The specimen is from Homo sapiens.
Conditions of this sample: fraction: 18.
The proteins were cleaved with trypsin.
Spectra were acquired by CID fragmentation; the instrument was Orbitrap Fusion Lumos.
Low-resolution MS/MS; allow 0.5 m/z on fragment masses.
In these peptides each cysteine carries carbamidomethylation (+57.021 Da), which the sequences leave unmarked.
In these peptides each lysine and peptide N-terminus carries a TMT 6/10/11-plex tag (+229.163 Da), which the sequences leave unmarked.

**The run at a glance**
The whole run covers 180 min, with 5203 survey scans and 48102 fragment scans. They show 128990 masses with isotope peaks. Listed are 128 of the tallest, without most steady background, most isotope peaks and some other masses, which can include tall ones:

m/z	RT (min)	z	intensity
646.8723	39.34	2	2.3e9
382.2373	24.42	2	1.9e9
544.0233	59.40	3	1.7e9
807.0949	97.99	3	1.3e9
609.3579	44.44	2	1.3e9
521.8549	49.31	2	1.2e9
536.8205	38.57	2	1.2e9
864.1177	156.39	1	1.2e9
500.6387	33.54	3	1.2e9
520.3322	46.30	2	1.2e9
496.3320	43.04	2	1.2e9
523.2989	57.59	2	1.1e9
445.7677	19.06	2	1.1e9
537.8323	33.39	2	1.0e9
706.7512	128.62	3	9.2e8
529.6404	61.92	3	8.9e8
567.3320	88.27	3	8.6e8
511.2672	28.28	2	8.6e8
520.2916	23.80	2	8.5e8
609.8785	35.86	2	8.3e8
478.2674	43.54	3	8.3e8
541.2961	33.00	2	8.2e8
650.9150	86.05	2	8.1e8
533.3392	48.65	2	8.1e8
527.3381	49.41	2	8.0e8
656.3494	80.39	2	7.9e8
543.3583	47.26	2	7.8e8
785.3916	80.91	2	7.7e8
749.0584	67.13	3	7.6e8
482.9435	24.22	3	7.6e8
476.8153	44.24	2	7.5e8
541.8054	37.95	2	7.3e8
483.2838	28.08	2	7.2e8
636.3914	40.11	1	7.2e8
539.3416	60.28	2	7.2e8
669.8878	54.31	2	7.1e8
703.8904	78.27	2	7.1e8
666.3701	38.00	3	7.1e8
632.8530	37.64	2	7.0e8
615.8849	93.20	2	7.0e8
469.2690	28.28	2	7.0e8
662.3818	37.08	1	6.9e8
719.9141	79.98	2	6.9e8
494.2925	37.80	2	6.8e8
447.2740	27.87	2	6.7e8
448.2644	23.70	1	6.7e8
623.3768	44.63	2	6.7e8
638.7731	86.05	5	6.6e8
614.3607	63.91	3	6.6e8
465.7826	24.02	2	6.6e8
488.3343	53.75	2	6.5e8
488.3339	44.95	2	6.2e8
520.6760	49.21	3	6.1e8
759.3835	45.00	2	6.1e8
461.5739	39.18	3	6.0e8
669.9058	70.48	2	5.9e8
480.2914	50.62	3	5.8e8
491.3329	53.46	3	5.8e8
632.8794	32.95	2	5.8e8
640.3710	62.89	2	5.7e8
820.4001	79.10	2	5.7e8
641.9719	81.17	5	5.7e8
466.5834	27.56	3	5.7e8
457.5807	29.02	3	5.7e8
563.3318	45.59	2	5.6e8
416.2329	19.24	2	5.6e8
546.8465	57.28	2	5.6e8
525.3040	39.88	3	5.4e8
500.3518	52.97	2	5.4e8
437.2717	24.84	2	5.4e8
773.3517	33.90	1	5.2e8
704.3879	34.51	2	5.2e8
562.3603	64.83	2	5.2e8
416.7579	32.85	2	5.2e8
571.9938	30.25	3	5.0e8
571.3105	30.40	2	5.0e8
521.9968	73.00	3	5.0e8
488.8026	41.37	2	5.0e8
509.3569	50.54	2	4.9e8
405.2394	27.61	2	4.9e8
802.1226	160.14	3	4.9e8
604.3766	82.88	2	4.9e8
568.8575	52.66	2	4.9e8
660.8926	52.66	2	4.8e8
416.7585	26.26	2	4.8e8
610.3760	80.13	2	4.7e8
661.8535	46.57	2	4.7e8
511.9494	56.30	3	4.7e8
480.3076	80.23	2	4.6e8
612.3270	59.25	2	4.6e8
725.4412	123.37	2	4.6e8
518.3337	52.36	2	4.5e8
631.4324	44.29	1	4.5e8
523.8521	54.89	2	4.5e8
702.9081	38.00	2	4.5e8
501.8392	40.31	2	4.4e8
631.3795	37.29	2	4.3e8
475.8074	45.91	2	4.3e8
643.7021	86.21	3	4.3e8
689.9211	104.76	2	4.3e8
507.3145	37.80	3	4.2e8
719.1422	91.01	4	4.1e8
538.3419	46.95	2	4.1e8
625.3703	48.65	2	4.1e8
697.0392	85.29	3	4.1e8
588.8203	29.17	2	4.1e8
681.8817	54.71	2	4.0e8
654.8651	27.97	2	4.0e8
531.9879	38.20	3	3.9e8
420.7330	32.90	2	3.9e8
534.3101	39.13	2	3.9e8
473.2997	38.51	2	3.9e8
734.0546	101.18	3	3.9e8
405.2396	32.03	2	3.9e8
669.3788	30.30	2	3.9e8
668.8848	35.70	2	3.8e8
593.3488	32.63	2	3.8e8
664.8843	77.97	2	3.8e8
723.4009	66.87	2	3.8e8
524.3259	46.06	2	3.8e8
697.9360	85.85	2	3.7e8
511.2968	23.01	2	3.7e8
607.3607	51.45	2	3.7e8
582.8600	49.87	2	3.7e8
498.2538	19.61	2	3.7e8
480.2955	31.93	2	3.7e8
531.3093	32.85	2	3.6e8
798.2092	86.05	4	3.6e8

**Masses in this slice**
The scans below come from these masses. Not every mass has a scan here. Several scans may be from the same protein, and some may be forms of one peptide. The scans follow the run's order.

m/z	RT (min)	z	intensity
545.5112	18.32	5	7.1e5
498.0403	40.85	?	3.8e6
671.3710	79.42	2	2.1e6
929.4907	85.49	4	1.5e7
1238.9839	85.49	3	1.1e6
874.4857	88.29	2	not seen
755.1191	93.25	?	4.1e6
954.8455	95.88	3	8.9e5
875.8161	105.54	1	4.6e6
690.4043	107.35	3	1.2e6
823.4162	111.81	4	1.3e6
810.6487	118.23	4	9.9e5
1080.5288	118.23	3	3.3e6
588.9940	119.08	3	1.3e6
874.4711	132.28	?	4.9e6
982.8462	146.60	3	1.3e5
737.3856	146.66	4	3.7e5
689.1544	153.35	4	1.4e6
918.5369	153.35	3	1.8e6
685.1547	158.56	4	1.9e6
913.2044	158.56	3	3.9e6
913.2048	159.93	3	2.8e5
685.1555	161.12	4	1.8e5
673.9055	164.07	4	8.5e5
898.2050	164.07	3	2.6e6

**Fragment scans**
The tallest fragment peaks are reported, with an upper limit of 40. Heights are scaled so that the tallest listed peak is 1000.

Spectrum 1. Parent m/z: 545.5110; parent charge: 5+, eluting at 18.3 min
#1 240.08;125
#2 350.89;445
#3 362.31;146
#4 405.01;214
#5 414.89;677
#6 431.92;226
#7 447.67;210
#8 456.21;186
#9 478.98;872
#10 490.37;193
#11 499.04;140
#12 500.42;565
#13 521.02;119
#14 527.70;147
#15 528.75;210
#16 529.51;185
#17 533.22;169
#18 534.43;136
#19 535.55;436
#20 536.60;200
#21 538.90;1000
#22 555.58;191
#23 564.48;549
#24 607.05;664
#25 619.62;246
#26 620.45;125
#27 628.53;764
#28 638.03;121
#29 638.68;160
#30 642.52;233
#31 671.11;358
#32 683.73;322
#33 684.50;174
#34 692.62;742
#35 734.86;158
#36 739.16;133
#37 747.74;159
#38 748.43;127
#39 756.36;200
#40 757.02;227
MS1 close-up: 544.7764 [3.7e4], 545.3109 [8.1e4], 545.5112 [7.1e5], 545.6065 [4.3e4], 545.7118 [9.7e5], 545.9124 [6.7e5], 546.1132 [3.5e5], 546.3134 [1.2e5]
Candidate: LKQQQQQQQQHSENKR, probability 99%
Source protein: ATP-dependent RNA helicase DHX29 (DHX29, Q7Z478)
Fragment assignments: 431.92 [y5²⁺]; 500.42 [y6²⁺]; 564.48 [y7²⁺]; 628.53 [y8²⁺]; 692.62 [y9²⁺]; 756.36 [y10²⁺]; 350.89 [b2²⁺]; 414.89 [b3²⁺]; 478.98 [b4²⁺]; 607.05 [b6²⁺]; 671.11 [b7²⁺]; 734.86 [b8²⁺]

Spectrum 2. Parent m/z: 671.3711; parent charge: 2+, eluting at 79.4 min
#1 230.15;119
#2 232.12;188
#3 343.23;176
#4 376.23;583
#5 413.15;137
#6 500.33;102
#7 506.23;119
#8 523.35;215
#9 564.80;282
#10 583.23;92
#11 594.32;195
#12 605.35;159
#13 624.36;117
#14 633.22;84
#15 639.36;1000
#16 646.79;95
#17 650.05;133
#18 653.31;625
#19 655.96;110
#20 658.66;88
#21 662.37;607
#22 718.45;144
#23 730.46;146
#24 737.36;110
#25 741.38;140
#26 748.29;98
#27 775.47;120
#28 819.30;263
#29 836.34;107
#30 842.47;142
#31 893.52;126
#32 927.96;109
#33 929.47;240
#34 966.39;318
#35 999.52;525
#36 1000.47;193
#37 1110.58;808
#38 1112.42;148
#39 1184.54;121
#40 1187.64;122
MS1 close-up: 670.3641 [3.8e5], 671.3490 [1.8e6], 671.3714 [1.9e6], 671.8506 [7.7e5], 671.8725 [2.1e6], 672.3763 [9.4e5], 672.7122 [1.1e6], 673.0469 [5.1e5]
Candidate: IYVIGGYDGR, probability 99%
Source protein: Kelch-like protein 12 (KLHL12, Q53G59)
Fragment assignments: 232.12 [y2]; 624.36 [y6]; 737.36 [y7]; 836.34 [y8]; 999.52 [y9]; 500.33 [y9²⁺]; 343.23 [b1]; 506.23 [b2]; 605.35 [b3]; 718.45 [b4]; 775.47 [b5]; 1110.58 [b8]; 662.37 [parent-H2O²⁺]; 1000.47 [y9 isotope]

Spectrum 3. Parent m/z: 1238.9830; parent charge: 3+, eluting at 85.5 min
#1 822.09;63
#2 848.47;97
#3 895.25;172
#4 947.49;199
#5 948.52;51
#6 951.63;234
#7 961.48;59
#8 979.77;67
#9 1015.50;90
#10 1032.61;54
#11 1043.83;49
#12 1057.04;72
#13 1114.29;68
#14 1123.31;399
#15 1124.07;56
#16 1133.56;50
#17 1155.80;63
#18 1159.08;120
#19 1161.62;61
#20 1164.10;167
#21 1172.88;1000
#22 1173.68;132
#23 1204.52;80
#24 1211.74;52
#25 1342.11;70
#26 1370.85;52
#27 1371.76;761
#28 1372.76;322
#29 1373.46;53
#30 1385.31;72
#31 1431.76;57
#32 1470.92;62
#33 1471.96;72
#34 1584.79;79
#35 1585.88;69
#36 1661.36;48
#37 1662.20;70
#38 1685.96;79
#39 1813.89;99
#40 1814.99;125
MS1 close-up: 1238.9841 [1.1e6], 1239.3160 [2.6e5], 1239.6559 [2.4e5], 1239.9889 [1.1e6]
Candidate: HTHVQDGEAGGITQQIGATNVPLEAINEQTK, probability 99%
Source protein: Eukaryotic translation initiation factor 5B (EIF5B, O60841)
Fragment assignments: 848.47 [y5]; 961.48 [y6]; 1032.61 [y7]; 1161.62 [y8]; 1371.76 [y10]; 1470.92 [y11]; 1584.79 [y12]; 1685.96 [y13]; 1813.89 [y15]; 947.49 [b6]; 1133.56 [b8]; 1204.52 [b9]; 1431.76 [b12]; 951.63 [b16²⁺]; 1015.50 [b18²⁺]; 1123.31 [b20²⁺]; 1172.88 [b21²⁺]; 1342.11 [b24²⁺]; 1057.04 [b19-H2O²⁺]; 1661.36 [b30-H2O²⁺]; 895.25 [b15²⁺ or b24³⁺]; 948.52 [b6 isotope]; 1372.76 [y10 isotope]; 1585.88 [y12 isotope]; 1814.99 [y15 isotope]

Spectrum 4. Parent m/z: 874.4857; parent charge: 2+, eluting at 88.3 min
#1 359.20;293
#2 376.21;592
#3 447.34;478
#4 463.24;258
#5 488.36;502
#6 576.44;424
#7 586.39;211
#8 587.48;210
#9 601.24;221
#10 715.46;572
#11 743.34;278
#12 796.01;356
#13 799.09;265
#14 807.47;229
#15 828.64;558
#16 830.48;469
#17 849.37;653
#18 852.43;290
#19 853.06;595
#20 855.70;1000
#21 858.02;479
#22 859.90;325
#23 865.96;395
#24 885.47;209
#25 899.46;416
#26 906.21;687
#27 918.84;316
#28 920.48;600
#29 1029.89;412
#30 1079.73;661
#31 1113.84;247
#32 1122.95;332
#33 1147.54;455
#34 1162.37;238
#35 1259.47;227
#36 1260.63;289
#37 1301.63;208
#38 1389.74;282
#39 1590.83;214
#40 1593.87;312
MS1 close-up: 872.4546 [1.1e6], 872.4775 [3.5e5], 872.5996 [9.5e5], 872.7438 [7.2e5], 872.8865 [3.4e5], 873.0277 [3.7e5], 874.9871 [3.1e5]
Candidate: EEINIACIEAK, probability 99%
Source protein: Alpha-catulin (CTNNAL1, Q9UBT7)
Fragment assignments: 376.21 [y1]; 447.34 [y2]; 576.44 [y3]; 849.37 [y5]; 920.48 [y6]; 1147.54 [y8]; 1260.63 [y9]; 1389.74 [y10]; 359.20 [b1]; 488.36 [b2]; 601.24 [b3]; 715.46 [b4]; 828.64 [b5]; 899.46 [b6]; 1301.63 [b9]

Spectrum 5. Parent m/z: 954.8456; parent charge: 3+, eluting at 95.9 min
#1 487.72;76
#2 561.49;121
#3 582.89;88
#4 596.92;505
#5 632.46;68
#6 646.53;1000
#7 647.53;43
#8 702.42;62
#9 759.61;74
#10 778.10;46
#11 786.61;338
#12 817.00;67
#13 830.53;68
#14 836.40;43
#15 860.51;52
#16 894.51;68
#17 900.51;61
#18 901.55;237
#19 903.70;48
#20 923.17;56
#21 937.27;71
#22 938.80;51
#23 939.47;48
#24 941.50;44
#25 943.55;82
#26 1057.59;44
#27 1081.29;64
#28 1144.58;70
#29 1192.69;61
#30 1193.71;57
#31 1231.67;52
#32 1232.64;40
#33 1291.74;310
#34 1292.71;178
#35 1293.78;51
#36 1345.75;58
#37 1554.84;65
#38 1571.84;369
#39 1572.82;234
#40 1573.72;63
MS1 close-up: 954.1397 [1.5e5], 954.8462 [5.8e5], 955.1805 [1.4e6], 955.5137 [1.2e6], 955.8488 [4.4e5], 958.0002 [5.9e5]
Candidate: EKEEFAVPENSSVQQTLELAR, probability 99%
Source protein: a variant or close relative of Ubiquilin-1 (UBQLN1, Q9UMX0)
Fragment assignments: 702.42 [y6]; 830.53 [y7]; 1057.59 [y9]; 1144.58 [y10]; 1231.67 [y11]; 1345.75 [y12]; 1571.84 [y14]; 786.61 [y14²⁺]; 487.72 [b4²⁺]; 561.49 [b5²⁺]; 1192.69 [b6]; 596.92 [b6²⁺]; 1291.74 [b7]; 646.53 [b7²⁺]; 759.61 [b9²⁺]; 903.70 [b12²⁺]; 1081.29 [b15²⁺]; 941.50 [y8-NH3]; 1554.84 [y14-NH3]; 894.51 [b12-H2O²⁺]; 1193.71 [b6 isotope]; 1232.64 [y11 isotope]; 1292.71 [b7 isotope]; 1572.82 [y14 isotope]

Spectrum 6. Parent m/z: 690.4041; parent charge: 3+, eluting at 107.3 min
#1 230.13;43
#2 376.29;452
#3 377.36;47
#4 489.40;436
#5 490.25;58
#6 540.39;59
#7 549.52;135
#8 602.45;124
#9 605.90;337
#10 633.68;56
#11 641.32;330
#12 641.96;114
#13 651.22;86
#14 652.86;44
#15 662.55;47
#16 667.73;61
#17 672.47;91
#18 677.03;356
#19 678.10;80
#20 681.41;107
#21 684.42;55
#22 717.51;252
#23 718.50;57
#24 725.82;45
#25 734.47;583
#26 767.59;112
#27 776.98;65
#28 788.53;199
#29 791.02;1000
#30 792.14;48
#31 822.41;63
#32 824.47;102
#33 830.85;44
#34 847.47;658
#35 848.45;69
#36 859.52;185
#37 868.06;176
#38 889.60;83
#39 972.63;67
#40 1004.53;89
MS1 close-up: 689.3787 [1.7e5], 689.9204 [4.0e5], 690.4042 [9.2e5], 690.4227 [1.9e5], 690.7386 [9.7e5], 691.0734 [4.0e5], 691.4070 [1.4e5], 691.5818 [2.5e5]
Candidate: ELHSTATQLAADLLK, probability 99%
Source protein: Alpha-catulin (CTNNAL1, Q9UBT7)
Fragment assignments: 376.29 [y1]; 489.40 [y2]; 602.45 [y3]; 717.51 [y4]; 788.53 [y5]; 859.52 [y6]; 972.63 [y7]; 549.52 [b8²⁺]; 605.90 [b9²⁺]; 641.32 [b10²⁺]; 677.03 [b11²⁺]; 734.47 [b12²⁺]; 791.02 [b13²⁺]; 847.47 [b14²⁺]; 540.39 [b8-H2O²⁺]; 684.42 [parent-H2O³⁺]; 377.36 [y1 isotope]; 490.25 [y2 isotope]; 718.50 [y4 isotope]

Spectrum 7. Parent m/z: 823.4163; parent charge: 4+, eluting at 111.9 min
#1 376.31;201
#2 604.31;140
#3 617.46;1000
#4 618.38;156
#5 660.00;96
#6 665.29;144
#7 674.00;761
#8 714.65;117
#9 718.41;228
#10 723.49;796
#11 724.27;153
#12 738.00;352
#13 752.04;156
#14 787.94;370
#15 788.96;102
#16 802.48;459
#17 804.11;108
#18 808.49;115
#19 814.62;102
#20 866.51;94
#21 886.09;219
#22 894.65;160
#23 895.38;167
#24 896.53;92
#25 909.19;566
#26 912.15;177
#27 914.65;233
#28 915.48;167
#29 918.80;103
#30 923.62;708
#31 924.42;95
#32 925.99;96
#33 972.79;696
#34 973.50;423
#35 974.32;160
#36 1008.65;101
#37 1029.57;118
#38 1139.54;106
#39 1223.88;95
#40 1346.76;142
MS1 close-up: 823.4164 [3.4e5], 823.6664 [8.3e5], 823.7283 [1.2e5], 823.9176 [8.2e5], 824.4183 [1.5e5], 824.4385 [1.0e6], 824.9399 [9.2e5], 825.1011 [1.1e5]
Candidate: IDQQYLNEIVGGQEPGEEDTQNDLK, probability 90%
Source protein: Pre-mRNA-splicing factor 18 (PRPF18, Q99633)
Fragment assignments: 376.31 [y1]; 604.31 [y3]; 718.41 [y4]; 738.00 [y11²⁺]; 802.48 [y12²⁺]; 866.51 [y13²⁺]; 895.38 [y14²⁺]; 923.62 [y15²⁺]; 972.79 [y16²⁺]; 1029.57 [y17²⁺]; 617.46 [b8²⁺]; 1346.76 [b9]; 674.00 [b9²⁺]; 723.49 [b10²⁺]; 752.04 [b11²⁺]; 909.19 [b14²⁺]; 886.09 [y14-H2O²⁺]; 914.65 [y15-H2O²⁺]

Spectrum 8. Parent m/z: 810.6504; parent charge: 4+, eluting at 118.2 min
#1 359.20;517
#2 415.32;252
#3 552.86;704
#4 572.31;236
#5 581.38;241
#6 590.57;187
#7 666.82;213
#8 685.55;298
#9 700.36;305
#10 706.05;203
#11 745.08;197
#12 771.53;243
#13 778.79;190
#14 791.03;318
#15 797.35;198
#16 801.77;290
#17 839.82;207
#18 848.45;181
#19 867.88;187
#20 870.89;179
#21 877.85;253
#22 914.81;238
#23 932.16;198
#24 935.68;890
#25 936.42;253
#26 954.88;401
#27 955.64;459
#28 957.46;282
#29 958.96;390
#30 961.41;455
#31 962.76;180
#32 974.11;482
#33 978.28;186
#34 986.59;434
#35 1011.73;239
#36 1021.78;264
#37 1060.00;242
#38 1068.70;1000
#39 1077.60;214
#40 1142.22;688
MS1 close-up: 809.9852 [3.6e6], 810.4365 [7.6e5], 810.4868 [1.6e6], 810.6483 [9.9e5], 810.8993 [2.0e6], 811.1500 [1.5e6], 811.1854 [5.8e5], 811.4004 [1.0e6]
Candidate: LSAAQEQFGGNPFASLVSNTSSGEGSQPSR, probability 90%
Source protein: Ubiquilin-1 (UBQLN1, Q9UMX0)
Fragment assignments: 359.20 [y3]; 797.35 [y16²⁺]; 954.88 [y19²⁺]; 1011.73 [y20²⁺]; 1068.70 [y22²⁺]; 1142.22 [y23²⁺]; 572.31 [b4]; 700.36 [b5]; 415.32 [b6²⁺]; 957.46 [b7]; 581.38 [b9²⁺]; 867.88 [b15²⁺]; 974.11 [b17²⁺]

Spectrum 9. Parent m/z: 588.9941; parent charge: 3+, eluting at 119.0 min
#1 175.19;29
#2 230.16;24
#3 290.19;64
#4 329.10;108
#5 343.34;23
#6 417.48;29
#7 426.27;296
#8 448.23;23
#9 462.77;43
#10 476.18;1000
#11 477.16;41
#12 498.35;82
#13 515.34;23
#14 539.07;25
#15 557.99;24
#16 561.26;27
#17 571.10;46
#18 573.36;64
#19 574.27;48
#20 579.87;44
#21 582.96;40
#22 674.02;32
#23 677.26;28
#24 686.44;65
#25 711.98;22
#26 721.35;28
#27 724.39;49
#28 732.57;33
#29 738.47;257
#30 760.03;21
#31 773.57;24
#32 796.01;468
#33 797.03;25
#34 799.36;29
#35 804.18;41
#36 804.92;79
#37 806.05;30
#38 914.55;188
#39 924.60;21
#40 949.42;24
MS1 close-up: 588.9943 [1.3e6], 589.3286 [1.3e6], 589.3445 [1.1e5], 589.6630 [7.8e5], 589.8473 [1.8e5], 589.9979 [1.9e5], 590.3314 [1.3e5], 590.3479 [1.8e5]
Candidate: LTELLDLYREDR, probability 99%
Source protein: Protein virilizer homolog (VIRMA, Q69YN4)
Fragment assignments: 175.19 [y1]; 290.19 [y2]; 711.98 [y11²⁺]; 343.34 [b1]; 573.36 [b3]; 686.44 [b4]; 914.55 [b6]; 674.02 [b9²⁺]; 796.01 [b11²⁺]; 721.35 [y5-NH3]; 949.42 [y7-NH3]; 426.27 [y6²⁺ or b2-H2O]; 738.47 [b10²⁺ or y5]

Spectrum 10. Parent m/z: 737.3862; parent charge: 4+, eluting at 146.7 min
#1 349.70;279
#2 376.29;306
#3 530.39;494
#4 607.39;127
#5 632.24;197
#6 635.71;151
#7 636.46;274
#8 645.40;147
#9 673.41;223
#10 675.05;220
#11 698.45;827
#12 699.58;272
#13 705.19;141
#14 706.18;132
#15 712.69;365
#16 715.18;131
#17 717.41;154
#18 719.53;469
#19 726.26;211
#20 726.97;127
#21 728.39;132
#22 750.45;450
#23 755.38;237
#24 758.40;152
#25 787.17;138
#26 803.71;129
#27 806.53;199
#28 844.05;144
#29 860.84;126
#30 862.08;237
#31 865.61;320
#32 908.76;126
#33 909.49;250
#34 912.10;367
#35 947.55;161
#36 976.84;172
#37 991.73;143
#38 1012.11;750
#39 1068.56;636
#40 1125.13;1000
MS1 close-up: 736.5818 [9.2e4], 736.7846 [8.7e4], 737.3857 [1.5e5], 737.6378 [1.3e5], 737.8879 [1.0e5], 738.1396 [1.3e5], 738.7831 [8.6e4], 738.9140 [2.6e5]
Candidate: ADGFGDNPFYHCLVAEILPAPGK, probability 99%
Source protein: Thialysine N-epsilon-acetyltransferase (SAT2, Q96F10)
Fragment assignments: 376.29 [y1]; 530.39 [y3]; 698.45 [y5]; 349.70 [y5²⁺]; 719.53 [y17³⁺]; 726.26 [b11²⁺]; 912.10 [b14²⁺]; 947.55 [b15²⁺]; 1012.11 [b16²⁺]; 1068.56 [b17²⁺]; 1125.13 [b18²⁺]; 699.58 [y5 isotope]

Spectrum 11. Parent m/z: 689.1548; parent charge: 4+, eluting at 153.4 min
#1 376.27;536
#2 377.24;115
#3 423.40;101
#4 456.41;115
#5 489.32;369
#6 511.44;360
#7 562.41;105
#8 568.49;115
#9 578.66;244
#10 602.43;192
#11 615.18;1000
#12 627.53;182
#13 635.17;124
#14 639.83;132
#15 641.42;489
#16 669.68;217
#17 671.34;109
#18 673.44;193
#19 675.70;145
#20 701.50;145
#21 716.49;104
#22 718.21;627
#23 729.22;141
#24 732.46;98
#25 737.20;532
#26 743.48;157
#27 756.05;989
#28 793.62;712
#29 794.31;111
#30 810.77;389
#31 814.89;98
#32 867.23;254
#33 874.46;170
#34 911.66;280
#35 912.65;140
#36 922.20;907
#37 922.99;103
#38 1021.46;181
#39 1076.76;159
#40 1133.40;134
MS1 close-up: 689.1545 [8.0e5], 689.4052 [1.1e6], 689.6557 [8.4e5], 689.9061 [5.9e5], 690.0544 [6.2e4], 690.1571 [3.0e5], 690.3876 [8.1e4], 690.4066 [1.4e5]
Candidate: FDDPGLM(ox)LM(ox)GFKPLVLLK, probability 99%
Source protein: X-ray repair cross-complementing protein 6 (XRCC6, P12956)
Fragment assignments: 376.27 [y1]; 489.32 [y2]; 602.43 [y3]; 701.50 [y4]; 911.66 [y6]; 456.41 [y6²⁺]; 635.17 [y7²⁺]; 737.20 [y9²⁺]; 810.77 [y10²⁺]; 867.23 [y11²⁺]; 578.66 [y11³⁺]; 627.53 [y12³⁺]; 716.49 [y15³⁺]; 874.46 [b6]; 1021.46 [b7]; 511.44 [b7²⁺]; 641.42 [b9²⁺]; 669.68 [b10²⁺]; 743.48 [b11²⁺]; 922.20 [b12²⁺]; 1076.76 [b15²⁺]; 1133.40 [b16²⁺]; 912.65 [y6 isotope]

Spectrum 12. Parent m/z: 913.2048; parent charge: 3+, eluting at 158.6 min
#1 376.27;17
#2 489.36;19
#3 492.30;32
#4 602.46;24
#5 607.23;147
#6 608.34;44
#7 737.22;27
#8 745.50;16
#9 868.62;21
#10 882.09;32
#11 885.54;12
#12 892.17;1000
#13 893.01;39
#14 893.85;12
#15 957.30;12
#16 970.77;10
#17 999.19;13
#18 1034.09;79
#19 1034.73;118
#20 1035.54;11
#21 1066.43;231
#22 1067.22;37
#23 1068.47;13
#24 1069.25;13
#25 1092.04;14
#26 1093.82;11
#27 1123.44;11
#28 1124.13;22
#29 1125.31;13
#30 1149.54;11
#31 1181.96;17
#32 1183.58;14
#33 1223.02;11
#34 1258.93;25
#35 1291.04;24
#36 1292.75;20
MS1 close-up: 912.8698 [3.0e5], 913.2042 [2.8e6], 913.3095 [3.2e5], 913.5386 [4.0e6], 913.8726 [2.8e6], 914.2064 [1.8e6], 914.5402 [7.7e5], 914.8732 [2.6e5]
Candidate: FDDPGLM(ox)LMGFKPLVLLK, probability 50%; FDDPGLMLM(ox)GFKPLVLLK, probability 35%
The peaks do not settle the modification site.
Source protein: X-ray repair cross-complementing protein 6 (XRCC6, P12956)
Fragment assignments (best match): 602.46 [y3]; 737.22 [y9²⁺]; 1066.43 [y15²⁺]; 1124.13 [y16²⁺]; 492.30 [b2]; 607.23 [b3]; 608.34 [b3 isotope]

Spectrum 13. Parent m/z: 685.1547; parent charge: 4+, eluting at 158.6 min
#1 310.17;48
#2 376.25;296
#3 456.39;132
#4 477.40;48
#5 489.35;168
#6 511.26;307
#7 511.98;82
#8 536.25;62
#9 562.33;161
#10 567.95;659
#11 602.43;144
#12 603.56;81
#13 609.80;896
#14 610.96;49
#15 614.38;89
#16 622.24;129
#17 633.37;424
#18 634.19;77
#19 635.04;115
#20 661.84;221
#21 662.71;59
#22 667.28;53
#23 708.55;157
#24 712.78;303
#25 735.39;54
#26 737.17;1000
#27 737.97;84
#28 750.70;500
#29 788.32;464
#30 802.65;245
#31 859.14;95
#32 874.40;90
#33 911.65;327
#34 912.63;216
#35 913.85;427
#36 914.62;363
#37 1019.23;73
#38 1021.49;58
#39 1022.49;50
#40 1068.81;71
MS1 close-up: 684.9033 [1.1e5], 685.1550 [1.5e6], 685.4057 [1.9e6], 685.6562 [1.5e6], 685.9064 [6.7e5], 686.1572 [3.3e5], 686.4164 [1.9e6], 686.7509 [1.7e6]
Compared with scan 11, this peptide measures about 16.00 Da lighter. Recurring here: scan 11's b7²⁺, y1, y2, y3, y6, y6²⁺, y7²⁺ and y9²⁺. Moved by the same mass, divided by the ion's charge: scan 11's b9²⁺ to 633.37, b10²⁺ to 661.84, b11²⁺ to 735.39, b12²⁺ to 913.85, b15²⁺ to 1068.81.
Candidate: FDDPGLM(ox)LMGFKPLVLLK, probability 99%
Source protein: X-ray repair cross-complementing protein 6 (XRCC6, P12956)
Fragment assignments: 376.25 [y1]; 489.35 [y2]; 602.43 [y3]; 911.65 [y6]; 456.39 [y6²⁺]; 635.04 [y7²⁺]; 708.55 [y8²⁺]; 737.17 [y9²⁺]; 802.65 [y10²⁺]; 859.14 [y11²⁺]; 622.24 [y12³⁺]; 874.40 [b6]; 1021.49 [b7]; 511.26 [b7²⁺]; 567.95 [b8²⁺]; 633.37 [b9²⁺]; 661.84 [b10²⁺]; 735.39 [b11²⁺]; 913.85 [b12²⁺]; 1019.23 [b14²⁺]; 1068.81 [b15²⁺]; 912.63 [y6 isotope]

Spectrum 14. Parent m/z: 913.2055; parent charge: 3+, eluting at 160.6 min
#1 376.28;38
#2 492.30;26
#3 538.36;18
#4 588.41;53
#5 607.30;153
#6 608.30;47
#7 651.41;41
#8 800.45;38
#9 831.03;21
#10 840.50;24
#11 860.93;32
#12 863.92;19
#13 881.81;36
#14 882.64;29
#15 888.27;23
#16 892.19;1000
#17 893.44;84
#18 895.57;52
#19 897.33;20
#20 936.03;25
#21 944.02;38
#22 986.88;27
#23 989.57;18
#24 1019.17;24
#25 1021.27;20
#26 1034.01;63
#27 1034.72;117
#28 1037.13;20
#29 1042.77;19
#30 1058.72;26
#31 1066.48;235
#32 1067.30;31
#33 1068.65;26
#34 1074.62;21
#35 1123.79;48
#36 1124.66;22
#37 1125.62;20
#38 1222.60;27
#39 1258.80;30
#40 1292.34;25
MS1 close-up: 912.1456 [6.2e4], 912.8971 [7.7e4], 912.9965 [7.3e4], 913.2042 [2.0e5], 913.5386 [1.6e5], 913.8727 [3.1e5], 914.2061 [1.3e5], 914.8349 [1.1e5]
Same neutral mass as scan 13, at another charge, but 2 min later. The peaks in common include scan 13's b14²⁺, b15²⁺ and y1.
Candidate: FDDPGLM(ox)LMGFKPLVLLK, probability 70%; FDDPGLMLM(ox)GFKPLVLLK, probability 20%
The peaks do not settle the modification site.
Source protein: X-ray repair cross-complementing protein 6 (XRCC6, P12956)
Fragment assignments (best match): 376.28 [y1]; 1066.48 [y15²⁺]; 1123.79 [y16²⁺]; 492.30 [b2]; 607.30 [b3]; 1019.17 [b14²⁺]; 1068.65 [b15²⁺]; 893.44 [y6-H2O]; 608.30 [b3 isotope]

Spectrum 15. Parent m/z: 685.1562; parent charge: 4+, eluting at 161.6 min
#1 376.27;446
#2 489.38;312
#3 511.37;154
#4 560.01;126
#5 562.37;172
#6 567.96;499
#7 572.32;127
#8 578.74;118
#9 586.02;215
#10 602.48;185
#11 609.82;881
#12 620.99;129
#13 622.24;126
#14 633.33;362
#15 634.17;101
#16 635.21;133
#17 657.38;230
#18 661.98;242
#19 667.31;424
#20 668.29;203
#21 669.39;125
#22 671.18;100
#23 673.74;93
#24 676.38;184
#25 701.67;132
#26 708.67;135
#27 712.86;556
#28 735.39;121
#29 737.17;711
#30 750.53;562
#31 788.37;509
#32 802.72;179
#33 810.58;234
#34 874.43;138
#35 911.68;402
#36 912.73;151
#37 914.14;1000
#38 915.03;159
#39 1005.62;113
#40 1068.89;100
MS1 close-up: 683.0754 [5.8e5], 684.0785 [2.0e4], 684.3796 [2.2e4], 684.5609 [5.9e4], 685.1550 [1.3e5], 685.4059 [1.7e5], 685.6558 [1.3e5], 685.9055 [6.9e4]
Same precursor as scan 13, but 3 min later. The peaks in common include scan 13's y1, y2, y3, y6, y7²⁺, y8²⁺, y9²⁺ and y10²⁺.
Candidate: FDDPGLM(ox)LMGFKPLVLLK, probability 65%; FDDPGLMLM(ox)GFKPLVLLK, probability 30%
The peaks do not settle the modification site.
Source protein: X-ray repair cross-complementing protein 6 (XRCC6, P12956)
Fragment assignments (best match): 376.27 [y1]; 489.38 [y2]; 602.48 [y3]; 701.67 [y4]; 911.68 [y6]; 635.21 [y7²⁺]; 708.67 [y8²⁺]; 737.17 [y9²⁺]; 802.72 [y10²⁺]; 874.43 [b6]; 511.37 [b7²⁺]; 567.96 [b8²⁺]; 633.33 [b9²⁺]; 661.98 [b10²⁺]; 735.39 [b11²⁺]; 914.14 [b12²⁺]; 1068.89 [b15²⁺]; 676.38 [a4]; 912.73 [y6 isotope]

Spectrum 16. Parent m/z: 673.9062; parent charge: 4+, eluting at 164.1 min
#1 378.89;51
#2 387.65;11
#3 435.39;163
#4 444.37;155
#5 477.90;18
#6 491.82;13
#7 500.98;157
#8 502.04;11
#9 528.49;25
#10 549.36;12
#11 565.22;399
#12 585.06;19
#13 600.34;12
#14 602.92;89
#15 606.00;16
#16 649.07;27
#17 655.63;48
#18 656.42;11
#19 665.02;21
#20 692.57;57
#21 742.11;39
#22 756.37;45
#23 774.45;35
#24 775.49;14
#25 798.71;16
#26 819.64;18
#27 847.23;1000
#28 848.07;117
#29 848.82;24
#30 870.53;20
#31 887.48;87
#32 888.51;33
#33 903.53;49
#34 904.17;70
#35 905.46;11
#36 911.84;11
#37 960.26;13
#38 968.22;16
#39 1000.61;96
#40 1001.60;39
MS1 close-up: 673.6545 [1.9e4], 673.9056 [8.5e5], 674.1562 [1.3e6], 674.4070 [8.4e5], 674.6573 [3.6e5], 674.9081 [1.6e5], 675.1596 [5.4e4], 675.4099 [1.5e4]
Candidate: SVEQTLLPLVSQITTLINHK, probability 99%
Source protein: Alpha-catulin (CTNNAL1, Q9UBT7)
Fragment assignments: 528.49 [y7²⁺]; 649.07 [y9²⁺]; 692.57 [y10²⁺]; 742.11 [y11²⁺]; 847.23 [y13²⁺]; 565.22 [y13³⁺]; 903.53 [y14²⁺]; 602.92 [y14³⁺]; 774.45 [b5]; 887.48 [b6]; 444.37 [b6²⁺]; 1000.61 [b7]; 500.98 [b7²⁺]; 655.63 [b10²⁺]; 756.37 [b5-H2O]; 775.49 [b5 isotope]; 888.51 [b6 isotope]; 1001.60 [b7 isotope]

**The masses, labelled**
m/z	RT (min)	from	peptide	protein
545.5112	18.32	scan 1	LKQQQQQQQQHSENKR	DHX29
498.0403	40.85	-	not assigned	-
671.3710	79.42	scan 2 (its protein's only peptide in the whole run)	IYVIGGYDGR	KLHL12 (rests on one peptide)
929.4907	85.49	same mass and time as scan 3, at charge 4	HTHVQDGEAGGITQQIGATNVPLEAINEQTK	EIF5B
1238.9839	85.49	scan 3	HTHVQDGEAGGITQQIGATNVPLEAINEQTK	EIF5B
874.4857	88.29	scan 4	EEINIACIEAK	CTNNAL1
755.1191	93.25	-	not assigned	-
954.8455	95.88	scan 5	EKEEFAVPENSSVQQTLELAR	a variant or close relative of UBQLN1
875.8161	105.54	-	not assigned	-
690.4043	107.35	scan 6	ELHSTATQLAADLLK	CTNNAL1
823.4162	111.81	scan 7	IDQQYLNEIVGGQEPGEEDTQNDLK	PRPF18
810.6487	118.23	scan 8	LSAAQEQFGGNPFASLVSNTSSGEGSQPSR	UBQLN1
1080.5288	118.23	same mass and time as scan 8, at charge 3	LSAAQEQFGGNPFASLVSNTSSGEGSQPSR	UBQLN1
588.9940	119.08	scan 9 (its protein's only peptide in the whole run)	LTELLDLYREDR	VIRMA (rests on one peptide)
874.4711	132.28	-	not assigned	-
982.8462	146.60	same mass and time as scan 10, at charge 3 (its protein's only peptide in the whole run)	ADGFGDNPFYHCLVAEILPAPGK	SAT2 (rests on one peptide)
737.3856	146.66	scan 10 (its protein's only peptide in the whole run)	ADGFGDNPFYHCLVAEILPAPGK	SAT2 (rests on one peptide)
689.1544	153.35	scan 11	FDDPGLM(ox)LM(ox)GFKPLVLLK	XRCC6
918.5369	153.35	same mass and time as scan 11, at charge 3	FDDPGLM(ox)LM(ox)GFKPLVLLK	XRCC6
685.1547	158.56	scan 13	FDDPGLM(ox)LMGFKPLVLLK	XRCC6
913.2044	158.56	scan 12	FDDPGLM(ox)LMGFKPLVLLK (site uncertain)	XRCC6
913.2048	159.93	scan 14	FDDPGLM(ox)LMGFKPLVLLK (site uncertain)	XRCC6
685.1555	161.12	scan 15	FDDPGLM(ox)LMGFKPLVLLK (site uncertain)	XRCC6
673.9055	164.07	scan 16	SVEQTLLPLVSQITTLINHK	CTNNAL1
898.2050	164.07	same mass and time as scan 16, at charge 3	SVEQTLLPLVSQITTLINHK	CTNNAL1

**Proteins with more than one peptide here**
- Scans 4, 6 and 16: 3 peptides of Alpha-catulin (CTNNAL1, Q9UBT7). These scans cover residues 36-55, 98-108 and 396-410 of its 734 residues.
- Scans 5 and 8: 2 peptides of Ubiquilin-1 (UBQLN1, Q9UMX0) or of its close relatives.